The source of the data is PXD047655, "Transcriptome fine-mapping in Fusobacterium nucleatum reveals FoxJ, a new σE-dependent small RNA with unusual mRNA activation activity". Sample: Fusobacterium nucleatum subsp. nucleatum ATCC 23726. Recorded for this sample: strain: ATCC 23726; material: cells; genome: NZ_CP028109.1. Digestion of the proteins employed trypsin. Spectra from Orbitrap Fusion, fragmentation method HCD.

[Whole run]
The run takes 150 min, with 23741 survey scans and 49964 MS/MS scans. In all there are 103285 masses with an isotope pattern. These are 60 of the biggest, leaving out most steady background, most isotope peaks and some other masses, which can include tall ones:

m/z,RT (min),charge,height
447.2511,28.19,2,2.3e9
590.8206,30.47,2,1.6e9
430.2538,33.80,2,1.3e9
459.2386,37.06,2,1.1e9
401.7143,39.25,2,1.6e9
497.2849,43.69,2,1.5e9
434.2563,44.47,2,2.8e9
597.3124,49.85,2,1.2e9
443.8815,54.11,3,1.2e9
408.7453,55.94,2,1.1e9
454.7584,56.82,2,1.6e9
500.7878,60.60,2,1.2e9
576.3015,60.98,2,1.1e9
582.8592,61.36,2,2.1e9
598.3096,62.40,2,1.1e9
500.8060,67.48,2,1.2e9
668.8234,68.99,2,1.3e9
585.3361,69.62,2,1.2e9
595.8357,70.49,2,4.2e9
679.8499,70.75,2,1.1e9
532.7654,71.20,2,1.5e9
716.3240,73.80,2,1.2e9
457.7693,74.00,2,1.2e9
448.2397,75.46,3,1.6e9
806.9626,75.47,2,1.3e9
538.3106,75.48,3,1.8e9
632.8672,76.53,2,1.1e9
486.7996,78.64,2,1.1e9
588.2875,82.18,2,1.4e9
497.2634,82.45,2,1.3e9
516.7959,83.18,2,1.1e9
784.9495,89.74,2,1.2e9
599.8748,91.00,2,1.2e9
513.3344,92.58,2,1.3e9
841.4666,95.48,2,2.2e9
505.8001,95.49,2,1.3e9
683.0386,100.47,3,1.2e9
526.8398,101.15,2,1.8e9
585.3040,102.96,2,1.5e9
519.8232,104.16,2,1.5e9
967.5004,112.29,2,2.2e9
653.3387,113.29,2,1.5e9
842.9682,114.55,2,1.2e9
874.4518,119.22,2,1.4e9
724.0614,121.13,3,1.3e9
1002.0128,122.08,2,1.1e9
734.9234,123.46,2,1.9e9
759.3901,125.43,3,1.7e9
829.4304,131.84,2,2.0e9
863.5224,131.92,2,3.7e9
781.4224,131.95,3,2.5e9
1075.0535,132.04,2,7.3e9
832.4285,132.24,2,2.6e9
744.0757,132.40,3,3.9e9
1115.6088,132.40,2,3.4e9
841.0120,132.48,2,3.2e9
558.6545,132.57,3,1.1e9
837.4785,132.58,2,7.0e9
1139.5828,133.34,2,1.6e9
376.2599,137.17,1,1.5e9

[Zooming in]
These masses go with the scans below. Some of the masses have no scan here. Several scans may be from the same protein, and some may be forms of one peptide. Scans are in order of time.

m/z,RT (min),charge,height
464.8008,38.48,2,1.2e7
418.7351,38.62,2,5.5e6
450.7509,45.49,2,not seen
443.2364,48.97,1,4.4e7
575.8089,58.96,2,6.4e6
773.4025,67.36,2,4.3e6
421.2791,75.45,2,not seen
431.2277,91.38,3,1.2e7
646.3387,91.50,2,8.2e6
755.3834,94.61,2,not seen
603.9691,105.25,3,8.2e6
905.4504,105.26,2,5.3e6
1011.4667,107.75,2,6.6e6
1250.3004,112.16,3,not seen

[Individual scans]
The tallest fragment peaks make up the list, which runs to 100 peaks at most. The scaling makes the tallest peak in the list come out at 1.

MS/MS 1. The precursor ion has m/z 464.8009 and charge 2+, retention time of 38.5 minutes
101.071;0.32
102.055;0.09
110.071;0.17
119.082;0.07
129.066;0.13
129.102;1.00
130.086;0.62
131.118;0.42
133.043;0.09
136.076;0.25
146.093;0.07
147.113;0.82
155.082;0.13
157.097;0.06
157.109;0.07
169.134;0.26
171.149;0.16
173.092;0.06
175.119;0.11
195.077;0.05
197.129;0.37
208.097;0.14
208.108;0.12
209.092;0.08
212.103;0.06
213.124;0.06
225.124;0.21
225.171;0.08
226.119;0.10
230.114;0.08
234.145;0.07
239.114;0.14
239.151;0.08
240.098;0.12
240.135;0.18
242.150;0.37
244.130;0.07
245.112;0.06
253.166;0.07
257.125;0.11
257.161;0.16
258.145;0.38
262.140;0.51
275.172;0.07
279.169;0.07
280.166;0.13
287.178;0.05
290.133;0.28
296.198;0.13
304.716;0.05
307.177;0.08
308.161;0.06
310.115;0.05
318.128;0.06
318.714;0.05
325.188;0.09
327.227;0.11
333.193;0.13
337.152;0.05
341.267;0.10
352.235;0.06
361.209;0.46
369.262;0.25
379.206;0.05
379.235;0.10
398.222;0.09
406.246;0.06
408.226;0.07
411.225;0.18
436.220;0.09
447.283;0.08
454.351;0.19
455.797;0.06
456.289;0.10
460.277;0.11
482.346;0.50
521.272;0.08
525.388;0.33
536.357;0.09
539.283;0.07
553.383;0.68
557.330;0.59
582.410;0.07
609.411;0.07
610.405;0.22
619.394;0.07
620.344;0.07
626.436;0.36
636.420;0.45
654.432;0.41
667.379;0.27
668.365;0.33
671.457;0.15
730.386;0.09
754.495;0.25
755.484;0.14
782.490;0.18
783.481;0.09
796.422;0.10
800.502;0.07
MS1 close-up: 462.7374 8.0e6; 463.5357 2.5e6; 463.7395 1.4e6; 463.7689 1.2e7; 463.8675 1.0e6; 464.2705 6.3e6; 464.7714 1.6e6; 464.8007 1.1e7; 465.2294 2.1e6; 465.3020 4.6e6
Hits:
1. RLVLATQK (confidence 99%)
From: tRNA (guanine-N(7)-)-methyltransferase (trmB, D5RF90)
Fragment matches:
129.10  y1-H2O
147.11  y1
553.38  b5
130.09  y1-NH3
482.35  b4
636.42  b6-H2O
654.43  b6
258.15  y2-NH3
626.44  a6
525.39  a5
101.07  Imm-Q
369.26  b3
754.50  a7
454.35  a4
782.49  b7
257.16  y2-H2O
341.27  a3
456.29  prec-NH3++
536.36  b5-NH3
253.17  b2-NH3
275.17  y2
455.80  prec-H2O++
352.24  b3-NH3
318.71  b6-H2O++

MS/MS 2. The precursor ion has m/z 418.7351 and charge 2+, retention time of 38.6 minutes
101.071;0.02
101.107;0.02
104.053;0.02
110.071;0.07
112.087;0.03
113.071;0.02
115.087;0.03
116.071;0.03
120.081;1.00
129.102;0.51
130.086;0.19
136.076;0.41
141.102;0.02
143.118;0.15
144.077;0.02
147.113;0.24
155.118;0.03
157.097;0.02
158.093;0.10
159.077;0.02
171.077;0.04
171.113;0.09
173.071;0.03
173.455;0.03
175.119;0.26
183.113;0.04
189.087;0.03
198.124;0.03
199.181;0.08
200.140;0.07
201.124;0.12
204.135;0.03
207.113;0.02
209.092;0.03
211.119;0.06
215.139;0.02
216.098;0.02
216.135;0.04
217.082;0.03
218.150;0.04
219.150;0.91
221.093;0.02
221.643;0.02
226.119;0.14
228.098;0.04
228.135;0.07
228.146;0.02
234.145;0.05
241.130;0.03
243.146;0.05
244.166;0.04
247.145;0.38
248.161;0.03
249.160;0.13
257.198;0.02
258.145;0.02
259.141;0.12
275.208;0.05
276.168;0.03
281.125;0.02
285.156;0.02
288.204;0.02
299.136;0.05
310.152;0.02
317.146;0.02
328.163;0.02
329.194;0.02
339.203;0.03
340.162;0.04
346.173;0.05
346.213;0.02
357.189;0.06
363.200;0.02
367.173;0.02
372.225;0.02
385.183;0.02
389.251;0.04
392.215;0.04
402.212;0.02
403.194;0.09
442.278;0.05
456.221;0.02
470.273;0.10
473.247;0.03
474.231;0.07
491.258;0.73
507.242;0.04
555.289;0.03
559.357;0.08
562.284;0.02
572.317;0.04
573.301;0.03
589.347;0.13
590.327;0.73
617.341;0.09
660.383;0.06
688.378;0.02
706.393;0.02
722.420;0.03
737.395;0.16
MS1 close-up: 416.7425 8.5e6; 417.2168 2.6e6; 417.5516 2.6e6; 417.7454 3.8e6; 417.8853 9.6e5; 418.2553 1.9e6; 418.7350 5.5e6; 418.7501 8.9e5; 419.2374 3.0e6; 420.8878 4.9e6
Hits:
1. VFVAGSTR (confidence 99%)
From: tRNA (guanine-N(7)-)-methyltransferase (trmB, D5RF90)
Fragment matches:
120.08  Imm-F
219.15  a2
491.26  y5
590.33  y6
247.15  b2
175.12  y1
737.40  y7
143.12  int VA-CO
259.14  y2-NH3
158.09  y1-NH3
171.11  int VA
403.19  y4-NH3
474.23  y5-NH3
228.14  int VAG
346.17  y3-NH3
572.32  y6-H2O
171.08  int ST-H2O
276.17  y2
112.09  Imm-R-NH3
189.09  int ST
573.30  y6-NH3
473.25  y5-H2O
402.21  y4-H2O
216.10  int AGS
346.21  b3
363.20  y3
317.15  int AGST
Probably co-isolated: ARELFAK [z=2] - y1 147.11, y2 218.15, b2 228.15, b3 357.19, b4 470.27, b5 617.34, b6 688.38

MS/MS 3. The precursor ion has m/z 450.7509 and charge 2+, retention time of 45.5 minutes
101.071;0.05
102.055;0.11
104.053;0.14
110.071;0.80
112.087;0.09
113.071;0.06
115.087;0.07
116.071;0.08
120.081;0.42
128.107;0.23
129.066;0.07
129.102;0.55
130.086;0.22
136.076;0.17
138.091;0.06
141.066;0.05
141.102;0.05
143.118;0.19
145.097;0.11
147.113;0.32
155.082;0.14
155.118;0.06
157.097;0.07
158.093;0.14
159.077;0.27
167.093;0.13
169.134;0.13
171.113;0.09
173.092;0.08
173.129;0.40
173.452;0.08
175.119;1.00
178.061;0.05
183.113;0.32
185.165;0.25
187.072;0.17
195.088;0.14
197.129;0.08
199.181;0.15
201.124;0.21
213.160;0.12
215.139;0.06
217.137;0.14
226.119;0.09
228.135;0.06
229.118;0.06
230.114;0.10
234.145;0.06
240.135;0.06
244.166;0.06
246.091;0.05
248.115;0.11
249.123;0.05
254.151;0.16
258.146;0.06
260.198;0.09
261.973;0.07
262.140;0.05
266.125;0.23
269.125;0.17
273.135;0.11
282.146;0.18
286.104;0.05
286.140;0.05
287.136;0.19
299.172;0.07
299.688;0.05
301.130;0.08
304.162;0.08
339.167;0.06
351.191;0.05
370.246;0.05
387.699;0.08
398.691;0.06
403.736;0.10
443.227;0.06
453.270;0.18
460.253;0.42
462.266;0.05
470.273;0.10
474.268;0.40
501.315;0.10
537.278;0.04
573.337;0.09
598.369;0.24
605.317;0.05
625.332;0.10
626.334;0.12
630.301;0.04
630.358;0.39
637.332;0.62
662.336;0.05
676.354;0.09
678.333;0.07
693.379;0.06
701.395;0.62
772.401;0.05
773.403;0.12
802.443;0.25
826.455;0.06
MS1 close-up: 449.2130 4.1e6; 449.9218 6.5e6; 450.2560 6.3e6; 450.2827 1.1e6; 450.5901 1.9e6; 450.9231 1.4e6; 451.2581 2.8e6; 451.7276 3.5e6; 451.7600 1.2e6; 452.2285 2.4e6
Hits:
1. KFYSISR (confidence 70%)
2. something unlisted (confidence 30%)
From: tRNA (guanine-N(7)-)-methyltransferase (trmB, D5RF90), if the peptide is right
Fragment matches:
175.12  y1
120.08  Imm-F
136.08  Imm-Y
158.09  y1-NH3
625.33  y5
112.09  Imm-R-NH3
304.16  y5-H2O++
462.27  y4
772.40  y6
Probably co-isolated: VTAGIGVER [z=2] - b2 201.12, y4 460.25, y5 573.34, y6 630.36, y7 701.40, y8 802.44

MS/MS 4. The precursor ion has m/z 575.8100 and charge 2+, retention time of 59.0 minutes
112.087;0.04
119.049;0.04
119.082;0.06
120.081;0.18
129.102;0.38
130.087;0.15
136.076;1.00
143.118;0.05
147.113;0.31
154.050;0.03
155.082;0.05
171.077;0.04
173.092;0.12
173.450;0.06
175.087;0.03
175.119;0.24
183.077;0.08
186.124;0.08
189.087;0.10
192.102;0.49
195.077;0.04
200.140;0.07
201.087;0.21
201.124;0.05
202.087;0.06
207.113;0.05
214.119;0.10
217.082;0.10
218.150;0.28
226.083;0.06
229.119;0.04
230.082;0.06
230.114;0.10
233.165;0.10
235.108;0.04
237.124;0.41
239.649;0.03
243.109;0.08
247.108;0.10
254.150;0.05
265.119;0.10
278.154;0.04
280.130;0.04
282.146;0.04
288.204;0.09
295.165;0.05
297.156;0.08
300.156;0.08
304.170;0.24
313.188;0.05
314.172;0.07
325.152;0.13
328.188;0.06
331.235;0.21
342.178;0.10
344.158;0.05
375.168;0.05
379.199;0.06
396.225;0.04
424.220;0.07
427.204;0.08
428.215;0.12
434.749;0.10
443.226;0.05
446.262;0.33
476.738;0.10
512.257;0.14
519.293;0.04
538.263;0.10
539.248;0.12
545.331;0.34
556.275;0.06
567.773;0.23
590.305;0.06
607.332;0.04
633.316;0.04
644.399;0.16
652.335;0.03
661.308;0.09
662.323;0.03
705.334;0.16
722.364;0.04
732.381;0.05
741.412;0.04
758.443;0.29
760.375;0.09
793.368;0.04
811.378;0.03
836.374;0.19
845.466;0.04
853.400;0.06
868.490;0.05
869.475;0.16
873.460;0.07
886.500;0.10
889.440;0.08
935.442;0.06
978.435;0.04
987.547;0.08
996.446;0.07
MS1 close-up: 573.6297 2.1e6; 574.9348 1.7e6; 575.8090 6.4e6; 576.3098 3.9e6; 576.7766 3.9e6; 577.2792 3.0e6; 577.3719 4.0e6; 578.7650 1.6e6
Hits:
1. YTQNVVDIAK (confidence 99%)
From: tRNA (guanine-N(7)-)-methyltransferase (trmB, D5RF90)
Fragment matches:
136.08  Imm-Y
237.12  a2
129.10  y1-H2O
545.33  y5
446.26  y4
147.11  y1
758.44  y7
218.15  y2
331.24  y3
644.40  y6
869.48  y8-NH3
130.09  y1-NH3
428.22  int NVVD
265.12  b2
886.50  y8
342.18  int QNV
247.11  b2-H2O
434.75  y8-H2O++
300.16  int DIA
987.55  y9
200.14  y2-H2O
314.17  int VVD
328.19  int VDI
443.23  int TQNV
201.12  y2-NH3
375.17  b3-H2O
313.19  int NVV
344.16  int TQN
868.49  y8-H2O
741.41  y7-NH3

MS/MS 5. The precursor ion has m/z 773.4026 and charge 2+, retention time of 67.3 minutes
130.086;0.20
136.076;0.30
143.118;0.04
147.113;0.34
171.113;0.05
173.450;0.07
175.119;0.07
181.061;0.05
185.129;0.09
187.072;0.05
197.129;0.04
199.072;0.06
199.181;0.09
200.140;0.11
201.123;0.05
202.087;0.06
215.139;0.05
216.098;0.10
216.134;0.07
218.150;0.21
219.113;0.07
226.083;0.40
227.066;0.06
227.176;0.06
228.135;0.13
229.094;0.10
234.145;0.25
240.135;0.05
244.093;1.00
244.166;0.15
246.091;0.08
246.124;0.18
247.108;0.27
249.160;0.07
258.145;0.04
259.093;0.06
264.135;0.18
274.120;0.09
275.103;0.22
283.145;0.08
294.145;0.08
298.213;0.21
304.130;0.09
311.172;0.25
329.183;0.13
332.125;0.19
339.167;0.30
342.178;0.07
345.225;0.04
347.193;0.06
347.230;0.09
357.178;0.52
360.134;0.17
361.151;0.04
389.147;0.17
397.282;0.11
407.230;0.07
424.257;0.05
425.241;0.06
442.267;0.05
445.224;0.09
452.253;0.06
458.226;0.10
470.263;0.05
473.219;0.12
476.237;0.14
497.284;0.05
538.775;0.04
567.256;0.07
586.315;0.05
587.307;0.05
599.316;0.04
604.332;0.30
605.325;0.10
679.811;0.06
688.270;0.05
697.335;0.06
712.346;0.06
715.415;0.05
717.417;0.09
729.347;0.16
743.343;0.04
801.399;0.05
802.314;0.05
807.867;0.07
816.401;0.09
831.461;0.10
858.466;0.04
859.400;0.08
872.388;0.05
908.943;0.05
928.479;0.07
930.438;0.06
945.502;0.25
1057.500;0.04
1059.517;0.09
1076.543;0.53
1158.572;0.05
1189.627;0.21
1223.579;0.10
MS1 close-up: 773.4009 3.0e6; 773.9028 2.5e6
Hits:
1. ENLIMNNIKEEAK (confidence 99%)
From: tRNA (guanine-N(7)-)-methyltransferase (trmB, D5RF90)
Fragment matches:
244.09  b2
1076.54  y9
357.18  b3
226.08  b2-H2O
147.11  y1
339.17  b3-H2O
604.33  y5
945.50  y8
1189.63  y10
218.15  y2
130.09  y1-NH3
360.13  int MNN
476.24  y4
329.18  a3
228.14  int NL
473.22  int IMNN
200.14  y2-H2O
216.10  a2
229.09  int NN
458.23  y4-H2O
831.46  y7
199.18  int LI-CO
717.42  y6
1059.52  y9-NH3
246.09  int MN
407.23  y7-H2O++
342.18  int NNI
928.48  y8-NH3
347.19  y3
227.07  b2-NH3
697.34  b6-H2O
452.25  b4-H2O
259.09  int EE
227.18  int LI
470.26  b4
586.32  y5-H2O
201.12  y2-NH3
587.31  y5-NH3
240.14  int KE-H2O
442.27  a4
258.15  int KE
538.78  y9++

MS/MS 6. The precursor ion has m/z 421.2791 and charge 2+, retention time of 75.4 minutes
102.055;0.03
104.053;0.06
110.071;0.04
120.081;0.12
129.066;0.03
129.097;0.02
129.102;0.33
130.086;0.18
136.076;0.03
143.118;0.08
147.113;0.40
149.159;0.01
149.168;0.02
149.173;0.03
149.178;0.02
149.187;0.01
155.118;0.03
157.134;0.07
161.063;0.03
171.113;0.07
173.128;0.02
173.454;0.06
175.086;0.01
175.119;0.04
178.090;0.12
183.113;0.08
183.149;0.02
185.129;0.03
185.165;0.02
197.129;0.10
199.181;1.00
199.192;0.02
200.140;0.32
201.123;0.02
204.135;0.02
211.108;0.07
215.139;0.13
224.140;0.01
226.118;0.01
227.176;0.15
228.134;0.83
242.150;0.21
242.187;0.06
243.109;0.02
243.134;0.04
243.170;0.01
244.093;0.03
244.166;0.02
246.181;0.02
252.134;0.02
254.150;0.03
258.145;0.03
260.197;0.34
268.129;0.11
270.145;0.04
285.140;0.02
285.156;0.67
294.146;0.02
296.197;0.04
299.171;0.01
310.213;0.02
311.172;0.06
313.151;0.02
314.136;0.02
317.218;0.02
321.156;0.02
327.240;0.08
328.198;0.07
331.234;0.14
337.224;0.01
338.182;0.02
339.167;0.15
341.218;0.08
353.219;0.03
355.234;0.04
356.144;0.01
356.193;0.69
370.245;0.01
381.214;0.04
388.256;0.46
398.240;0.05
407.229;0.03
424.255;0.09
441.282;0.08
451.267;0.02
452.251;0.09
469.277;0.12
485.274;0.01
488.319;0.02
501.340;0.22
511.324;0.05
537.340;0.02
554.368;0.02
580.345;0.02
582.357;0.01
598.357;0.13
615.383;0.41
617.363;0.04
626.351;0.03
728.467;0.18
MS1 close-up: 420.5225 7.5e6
Hits:
1. IINLGAIK (confidence 99%)
From: tRNA (guanine-N(7)-)-methyltransferase (trmB, D5RF90)
Fragment matches:
199.18  a2
356.19  int NLGA
285.16  int NLG
388.26  y4
615.38  y6
147.11  y1
260.20  y2
129.10  y1-H2O
501.34  y5
242.15  int LGA
728.47  y7
130.09  y1-NH3
227.18  b2
331.23  y3
598.36  y6-NH3
341.22  b3
242.19  y2-H2O
511.32  b5
398.24  int INLG
355.23  int LGAI
554.37  a6
582.36  b6
243.17  y2-NH3
370.25  y4-H2O

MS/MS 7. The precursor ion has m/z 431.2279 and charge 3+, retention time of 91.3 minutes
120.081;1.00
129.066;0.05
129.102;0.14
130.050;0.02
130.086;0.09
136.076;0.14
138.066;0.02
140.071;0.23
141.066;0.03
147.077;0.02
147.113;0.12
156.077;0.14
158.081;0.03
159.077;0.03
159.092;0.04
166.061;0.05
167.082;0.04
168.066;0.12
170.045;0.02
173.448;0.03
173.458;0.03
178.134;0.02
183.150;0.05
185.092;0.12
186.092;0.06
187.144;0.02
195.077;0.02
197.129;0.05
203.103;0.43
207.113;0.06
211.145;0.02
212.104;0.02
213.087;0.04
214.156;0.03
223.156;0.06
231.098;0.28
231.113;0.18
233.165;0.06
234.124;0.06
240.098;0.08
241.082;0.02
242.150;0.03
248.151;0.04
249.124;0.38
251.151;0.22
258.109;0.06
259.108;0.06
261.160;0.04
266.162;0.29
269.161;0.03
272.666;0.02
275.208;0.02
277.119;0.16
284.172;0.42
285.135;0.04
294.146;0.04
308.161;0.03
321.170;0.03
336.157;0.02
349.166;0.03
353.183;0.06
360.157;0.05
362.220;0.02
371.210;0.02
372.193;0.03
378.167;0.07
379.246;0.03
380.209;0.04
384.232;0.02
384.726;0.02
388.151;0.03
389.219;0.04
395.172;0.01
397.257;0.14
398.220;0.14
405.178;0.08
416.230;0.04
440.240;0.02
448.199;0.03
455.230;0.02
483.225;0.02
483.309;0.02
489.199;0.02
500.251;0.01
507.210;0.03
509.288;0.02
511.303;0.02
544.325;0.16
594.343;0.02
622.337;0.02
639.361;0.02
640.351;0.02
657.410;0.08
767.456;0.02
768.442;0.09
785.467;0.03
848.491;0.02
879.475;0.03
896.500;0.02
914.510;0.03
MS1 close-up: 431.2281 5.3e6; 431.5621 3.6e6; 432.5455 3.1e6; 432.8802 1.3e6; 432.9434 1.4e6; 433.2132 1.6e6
Hits:
1. TEFEQLFLHK (confidence 99%)
From: tRNA (guanine-N(7)-)-methyltransferase (trmB, D5RF90)
Fragment matches:
120.08  Imm-F
203.10  a2
284.17  y2
249.12  int EF-CO
266.16  y2-H2O
231.10  b2
251.15  int LH
277.12  int EF
544.33  y4
397.26  y3
398.22  int FLH
129.10  y1-H2O
147.11  y1
130.09  y1-NH3
768.44  y6-NH3
405.18  int FEQ
240.10  int EQ-H2O
657.41  y5
378.17  b3
259.11  int EF-H2O
258.11  int EQ
223.16  int LH-CO
233.17  int LF-CO
360.16  b3-H2O
389.22  int QLF
213.09  b2-H2O
261.16  int LF
785.47  y6
507.21  b4
914.51  y7
214.16  int QL-CO
379.25  y3-H2O
242.15  int QL
489.20  b4-H2O
384.73  y6-NH3++
511.30  int LFLH
896.50  y7-H2O
272.67  y4++

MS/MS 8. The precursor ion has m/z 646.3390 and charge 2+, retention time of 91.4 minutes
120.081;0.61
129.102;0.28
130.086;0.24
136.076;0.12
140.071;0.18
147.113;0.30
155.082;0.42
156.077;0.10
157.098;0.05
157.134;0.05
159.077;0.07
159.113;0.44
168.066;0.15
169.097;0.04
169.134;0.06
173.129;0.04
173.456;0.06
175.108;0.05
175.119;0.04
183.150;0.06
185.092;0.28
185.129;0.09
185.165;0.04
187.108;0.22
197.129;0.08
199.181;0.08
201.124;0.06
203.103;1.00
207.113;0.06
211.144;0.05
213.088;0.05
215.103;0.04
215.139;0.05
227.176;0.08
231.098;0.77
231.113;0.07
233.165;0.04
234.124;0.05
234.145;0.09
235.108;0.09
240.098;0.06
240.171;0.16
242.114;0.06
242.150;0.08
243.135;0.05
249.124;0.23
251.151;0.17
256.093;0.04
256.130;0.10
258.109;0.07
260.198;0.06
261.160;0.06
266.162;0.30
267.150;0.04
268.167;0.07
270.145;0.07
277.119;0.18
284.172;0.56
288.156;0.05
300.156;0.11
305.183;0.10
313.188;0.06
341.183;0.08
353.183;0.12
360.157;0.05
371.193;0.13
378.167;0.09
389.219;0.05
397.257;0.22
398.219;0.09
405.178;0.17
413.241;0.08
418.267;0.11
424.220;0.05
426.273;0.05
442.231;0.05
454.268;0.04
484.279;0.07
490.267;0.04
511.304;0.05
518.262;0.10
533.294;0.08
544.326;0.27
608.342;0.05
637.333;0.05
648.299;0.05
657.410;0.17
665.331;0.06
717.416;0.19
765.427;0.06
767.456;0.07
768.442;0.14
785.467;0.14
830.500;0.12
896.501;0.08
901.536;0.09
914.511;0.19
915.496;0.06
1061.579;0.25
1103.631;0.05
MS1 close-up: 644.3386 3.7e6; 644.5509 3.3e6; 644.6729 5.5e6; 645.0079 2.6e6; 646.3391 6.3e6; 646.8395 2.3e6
The same neutral mass as scan 7, in a different charge state and at about the same time. Shared peaks include that scan's b3, y1, y2, y3, y4, y5, y6 and y7.
Hits:
1. TEFEQLFLHK (confidence 99%)
From: tRNA (guanine-N(7)-)-methyltransferase (trmB, D5RF90)
Fragment matches:
203.10  a2
231.10  b2
120.08  Imm-F
284.17  y2
266.16  y2-H2O
147.11  y1
129.10  y1-H2O
544.33  y4
1061.58  y8
130.09  y1-NH3
397.26  y3
914.51  y7
657.41  y5
405.18  int FEQ
768.44  y6-NH3
785.47  y6
371.19  int EQL
353.18  int EQL-H2O
518.26  int FEQL
378.17  b3
398.22  int FLH
896.50  y7-H2O
360.16  b3-H2O
213.09  b2-H2O
389.22  int QLF
511.30  int LFLH
637.33  prec-H2O++

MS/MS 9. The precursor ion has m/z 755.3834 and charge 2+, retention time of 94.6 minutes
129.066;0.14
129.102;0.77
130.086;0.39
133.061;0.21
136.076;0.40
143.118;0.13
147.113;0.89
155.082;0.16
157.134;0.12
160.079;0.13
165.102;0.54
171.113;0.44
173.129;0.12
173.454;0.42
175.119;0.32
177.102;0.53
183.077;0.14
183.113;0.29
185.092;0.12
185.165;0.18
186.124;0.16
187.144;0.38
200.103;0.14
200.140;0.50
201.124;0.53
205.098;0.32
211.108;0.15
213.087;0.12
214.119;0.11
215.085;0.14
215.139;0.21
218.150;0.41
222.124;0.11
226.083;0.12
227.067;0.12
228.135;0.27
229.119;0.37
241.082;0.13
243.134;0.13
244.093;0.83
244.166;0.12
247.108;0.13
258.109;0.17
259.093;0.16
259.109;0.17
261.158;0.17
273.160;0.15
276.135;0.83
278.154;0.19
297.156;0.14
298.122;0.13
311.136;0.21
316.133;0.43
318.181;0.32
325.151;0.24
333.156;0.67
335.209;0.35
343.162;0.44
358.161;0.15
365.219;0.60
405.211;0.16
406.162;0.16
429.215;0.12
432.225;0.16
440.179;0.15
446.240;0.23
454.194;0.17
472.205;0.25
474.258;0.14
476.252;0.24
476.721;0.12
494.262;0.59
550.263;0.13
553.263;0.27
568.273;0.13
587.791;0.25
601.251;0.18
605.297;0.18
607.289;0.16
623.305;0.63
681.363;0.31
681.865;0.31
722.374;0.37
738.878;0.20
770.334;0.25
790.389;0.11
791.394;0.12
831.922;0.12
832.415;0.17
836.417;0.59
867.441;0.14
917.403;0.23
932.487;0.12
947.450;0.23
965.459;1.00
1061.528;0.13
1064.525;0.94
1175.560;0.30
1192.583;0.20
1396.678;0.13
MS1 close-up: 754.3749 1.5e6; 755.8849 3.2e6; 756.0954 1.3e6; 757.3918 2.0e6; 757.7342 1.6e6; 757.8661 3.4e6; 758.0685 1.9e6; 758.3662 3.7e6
Hits:
1. IGFQVENVEEFAK (confidence 99%)
From: tRNA (guanine-N(7)-)-methyltransferase (trmB, D5RF90)
Fragment matches:
965.46  y8
1064.53  y9
147.11  y1
129.10  y1-H2O
333.16  int GFQ
623.31  y5
365.22  y3
836.42  y7
494.26  y4
201.12  y2-NH3
200.14  y2-H2O
343.16  int VEN
171.11  b2
218.15  y2
130.09  y1-NH3
722.37  y6
318.18  b3
1175.56  y10-NH3
472.21  int ENVE
587.79  y10-H2O++
325.15  int VEN-H2O
476.25  y4-H2O
446.24  b4
947.45  y8-H2O
1192.58  y10
605.30  y5-H2O
432.23  int GFQV
406.16  int EEF
358.16  int VEE
143.12  a2
1396.68  y12
429.22  b4-NH3

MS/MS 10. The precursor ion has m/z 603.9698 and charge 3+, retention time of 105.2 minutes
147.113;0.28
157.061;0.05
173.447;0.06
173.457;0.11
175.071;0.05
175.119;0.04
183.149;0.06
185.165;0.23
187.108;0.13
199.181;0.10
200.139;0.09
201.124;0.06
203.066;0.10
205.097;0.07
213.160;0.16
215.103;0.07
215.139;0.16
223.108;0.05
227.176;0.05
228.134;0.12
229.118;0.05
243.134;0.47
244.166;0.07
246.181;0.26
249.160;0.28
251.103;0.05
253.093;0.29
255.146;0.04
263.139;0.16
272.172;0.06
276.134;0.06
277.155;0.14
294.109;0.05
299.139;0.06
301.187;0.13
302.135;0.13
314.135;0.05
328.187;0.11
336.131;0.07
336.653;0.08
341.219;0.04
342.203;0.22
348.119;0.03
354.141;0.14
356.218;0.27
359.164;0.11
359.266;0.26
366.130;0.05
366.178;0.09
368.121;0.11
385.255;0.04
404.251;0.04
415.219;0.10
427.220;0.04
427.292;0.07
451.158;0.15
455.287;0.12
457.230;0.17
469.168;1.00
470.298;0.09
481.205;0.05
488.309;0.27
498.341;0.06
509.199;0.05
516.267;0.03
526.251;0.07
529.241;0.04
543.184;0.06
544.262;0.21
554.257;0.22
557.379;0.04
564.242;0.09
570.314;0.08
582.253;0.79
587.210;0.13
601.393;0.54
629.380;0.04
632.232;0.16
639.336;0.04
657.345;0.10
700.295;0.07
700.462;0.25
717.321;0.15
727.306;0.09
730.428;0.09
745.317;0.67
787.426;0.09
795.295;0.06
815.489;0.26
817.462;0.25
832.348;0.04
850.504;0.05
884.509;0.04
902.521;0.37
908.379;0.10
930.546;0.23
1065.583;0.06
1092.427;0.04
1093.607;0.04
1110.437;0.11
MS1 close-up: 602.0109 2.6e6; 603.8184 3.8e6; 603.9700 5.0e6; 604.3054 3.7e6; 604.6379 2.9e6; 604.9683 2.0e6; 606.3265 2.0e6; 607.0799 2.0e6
Hits:
1. TDHDIYYSDVLELVK (confidence 99%)
From: tRNA (guanine-N(7)-)-methyltransferase (trmB, D5RF90)
Fragment matches:
469.17  b4
582.25  b5
745.32  b6
601.39  y5
243.13  int LE
902.52  y8
253.09  int DH
147.11  y1
488.31  y4
356.22  int LEL
359.27  y3
246.18  y2
815.49  y7
700.46  y6
185.17  int VL-CO
342.20  int VLE
554.26  a5
457.23  int DVLE
213.16  int VL
215.14  int LE-CO
451.16  b4-H2O
717.32  b12-H2O++
354.14  b3
302.14  int SDV
187.11  int DV-CO
455.29  int VLEL
1110.44  b9
328.19  int DVL
368.12  int DHD
203.07  int SD
415.22  int SDVL
908.38  b7
727.31  b6-H2O
564.24  b5-H2O
470.30  y4-H2O
366.18  int HDI
215.10  int DV
336.13  b3-H2O
201.12  int DI-CO
1065.58  y9
223.11  int YS-CO
366.13  int YSD
251.10  int YS
175.07  int SD-CO
229.12  int DI
481.21  int DHDI
529.24  int HDIY
884.51  y8-H2O
1092.43  b9-H2O
348.12  int YSD-H2O
Probably co-isolated: LYISTMLLPR [z=2] - y1 175.12, y2 272.17, b2 277.16, y3 385.26, y4 498.34, y5 629.38, y6 730.43, y7 817.46, y8 930.55, y9 1093.61

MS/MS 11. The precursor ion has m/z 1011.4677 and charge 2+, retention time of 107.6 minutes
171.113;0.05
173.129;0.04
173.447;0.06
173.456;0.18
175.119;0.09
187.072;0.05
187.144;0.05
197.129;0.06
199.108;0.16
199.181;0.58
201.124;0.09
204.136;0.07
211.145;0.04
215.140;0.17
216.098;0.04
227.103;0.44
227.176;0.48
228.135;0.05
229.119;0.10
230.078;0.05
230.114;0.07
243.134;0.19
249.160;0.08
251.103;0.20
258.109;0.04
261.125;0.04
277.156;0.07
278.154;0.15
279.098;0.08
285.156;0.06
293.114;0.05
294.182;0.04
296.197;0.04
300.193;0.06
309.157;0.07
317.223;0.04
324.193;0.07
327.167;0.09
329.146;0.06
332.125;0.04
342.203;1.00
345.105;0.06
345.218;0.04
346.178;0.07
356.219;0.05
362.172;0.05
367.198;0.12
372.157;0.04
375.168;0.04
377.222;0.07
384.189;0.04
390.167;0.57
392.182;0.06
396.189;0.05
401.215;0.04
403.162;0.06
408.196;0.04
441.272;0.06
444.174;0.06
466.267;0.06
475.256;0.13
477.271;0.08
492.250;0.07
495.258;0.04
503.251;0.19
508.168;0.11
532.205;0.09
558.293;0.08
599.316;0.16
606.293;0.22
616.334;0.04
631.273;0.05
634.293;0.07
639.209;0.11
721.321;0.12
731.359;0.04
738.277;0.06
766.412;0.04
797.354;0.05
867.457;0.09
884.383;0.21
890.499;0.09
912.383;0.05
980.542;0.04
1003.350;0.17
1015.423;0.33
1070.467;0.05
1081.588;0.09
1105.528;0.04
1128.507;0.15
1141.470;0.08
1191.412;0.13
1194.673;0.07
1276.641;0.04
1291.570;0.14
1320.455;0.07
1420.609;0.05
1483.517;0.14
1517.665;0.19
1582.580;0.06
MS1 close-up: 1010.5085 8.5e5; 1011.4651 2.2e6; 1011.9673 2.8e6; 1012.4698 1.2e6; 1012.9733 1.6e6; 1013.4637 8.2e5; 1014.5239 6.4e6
Hits:
1. LLDYPEYIMYDNDVMK (confidence 99%)
From: tRNA (guanine-N(7)-)-methyltransferase (trmB, D5RF90)
Fragment matches:
342.20  b3
199.18  a2
390.17  int YPE
227.18  b2
1015.42  y8
606.29  y5
884.38  y7
503.25  int PEYI
1517.67  y12
1128.51  y9
278.15  y2
1291.57  y10
721.32  y6
508.17  int YDND
324.19  b3-H2O
634.29  int PEYIM
492.25  y4
377.22  y3
329.15  int NDV
444.17  int DNDV
345.11  int DND
392.18  int LDY
797.35  int PEYIMY
1420.61  y11
408.20  int YIM
731.36  b6
261.13  y2-NH3
372.16  int YPE-H2O

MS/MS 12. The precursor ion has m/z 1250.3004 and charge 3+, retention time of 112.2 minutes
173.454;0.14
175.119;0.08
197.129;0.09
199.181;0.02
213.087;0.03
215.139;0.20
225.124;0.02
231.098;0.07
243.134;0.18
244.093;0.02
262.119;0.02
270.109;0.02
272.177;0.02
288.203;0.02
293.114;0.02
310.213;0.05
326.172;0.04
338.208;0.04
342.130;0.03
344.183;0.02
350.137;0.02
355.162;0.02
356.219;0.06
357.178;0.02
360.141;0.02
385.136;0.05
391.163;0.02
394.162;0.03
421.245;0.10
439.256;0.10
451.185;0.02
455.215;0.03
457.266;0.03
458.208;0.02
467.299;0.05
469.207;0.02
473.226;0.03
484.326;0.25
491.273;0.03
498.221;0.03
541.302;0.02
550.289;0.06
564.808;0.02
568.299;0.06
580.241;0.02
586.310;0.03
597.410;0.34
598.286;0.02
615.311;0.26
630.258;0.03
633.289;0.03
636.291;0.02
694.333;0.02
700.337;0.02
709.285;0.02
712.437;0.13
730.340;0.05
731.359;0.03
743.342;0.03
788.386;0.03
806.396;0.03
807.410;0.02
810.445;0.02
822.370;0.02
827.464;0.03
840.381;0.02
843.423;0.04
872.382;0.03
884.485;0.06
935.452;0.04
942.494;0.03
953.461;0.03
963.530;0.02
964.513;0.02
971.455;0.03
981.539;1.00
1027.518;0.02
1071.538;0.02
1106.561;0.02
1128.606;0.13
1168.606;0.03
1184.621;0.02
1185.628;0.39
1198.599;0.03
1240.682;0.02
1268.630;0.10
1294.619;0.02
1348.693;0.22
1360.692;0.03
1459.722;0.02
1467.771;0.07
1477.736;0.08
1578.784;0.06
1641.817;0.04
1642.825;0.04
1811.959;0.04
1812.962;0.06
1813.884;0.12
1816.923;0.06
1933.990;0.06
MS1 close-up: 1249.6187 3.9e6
Hits: no peptide assigned

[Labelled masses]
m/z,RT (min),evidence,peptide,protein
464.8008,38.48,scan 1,RLVLATQK,trmB
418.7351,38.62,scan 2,VFVAGSTR,trmB
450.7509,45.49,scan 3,KFYSISR (uncertain),"trmB, if the peptide is right"
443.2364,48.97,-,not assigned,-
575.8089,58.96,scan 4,YTQNVVDIAK,trmB
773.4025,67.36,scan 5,ENLIMNNIKEEAK,trmB
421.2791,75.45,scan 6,IINLGAIK,trmB
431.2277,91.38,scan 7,TEFEQLFLHK,trmB
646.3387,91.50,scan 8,TEFEQLFLHK,trmB
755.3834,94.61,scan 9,IGFQVENVEEFAK,trmB
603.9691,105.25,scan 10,TDHDIYYSDVLELVK,trmB
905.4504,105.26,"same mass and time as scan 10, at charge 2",TDHDIYYSDVLELVK,trmB
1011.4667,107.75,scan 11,LLDYPEYIMYDNDVMK,trmB
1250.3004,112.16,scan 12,not assigned,-

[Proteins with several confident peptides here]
- Scans 1, 2, 4, 5, 6, 7, 8, 9, 10 and 11: 9 peptides of tRNA (guanine-N(7)-)-methyltransferase (trmB, D5RF90). These scans cover residues 183-190, 227-234, 342-351, 358-370, 403-415, 436-451, 500-507, 577-591 and 617-626 of its 640 residues. Scan 3 may belong here too.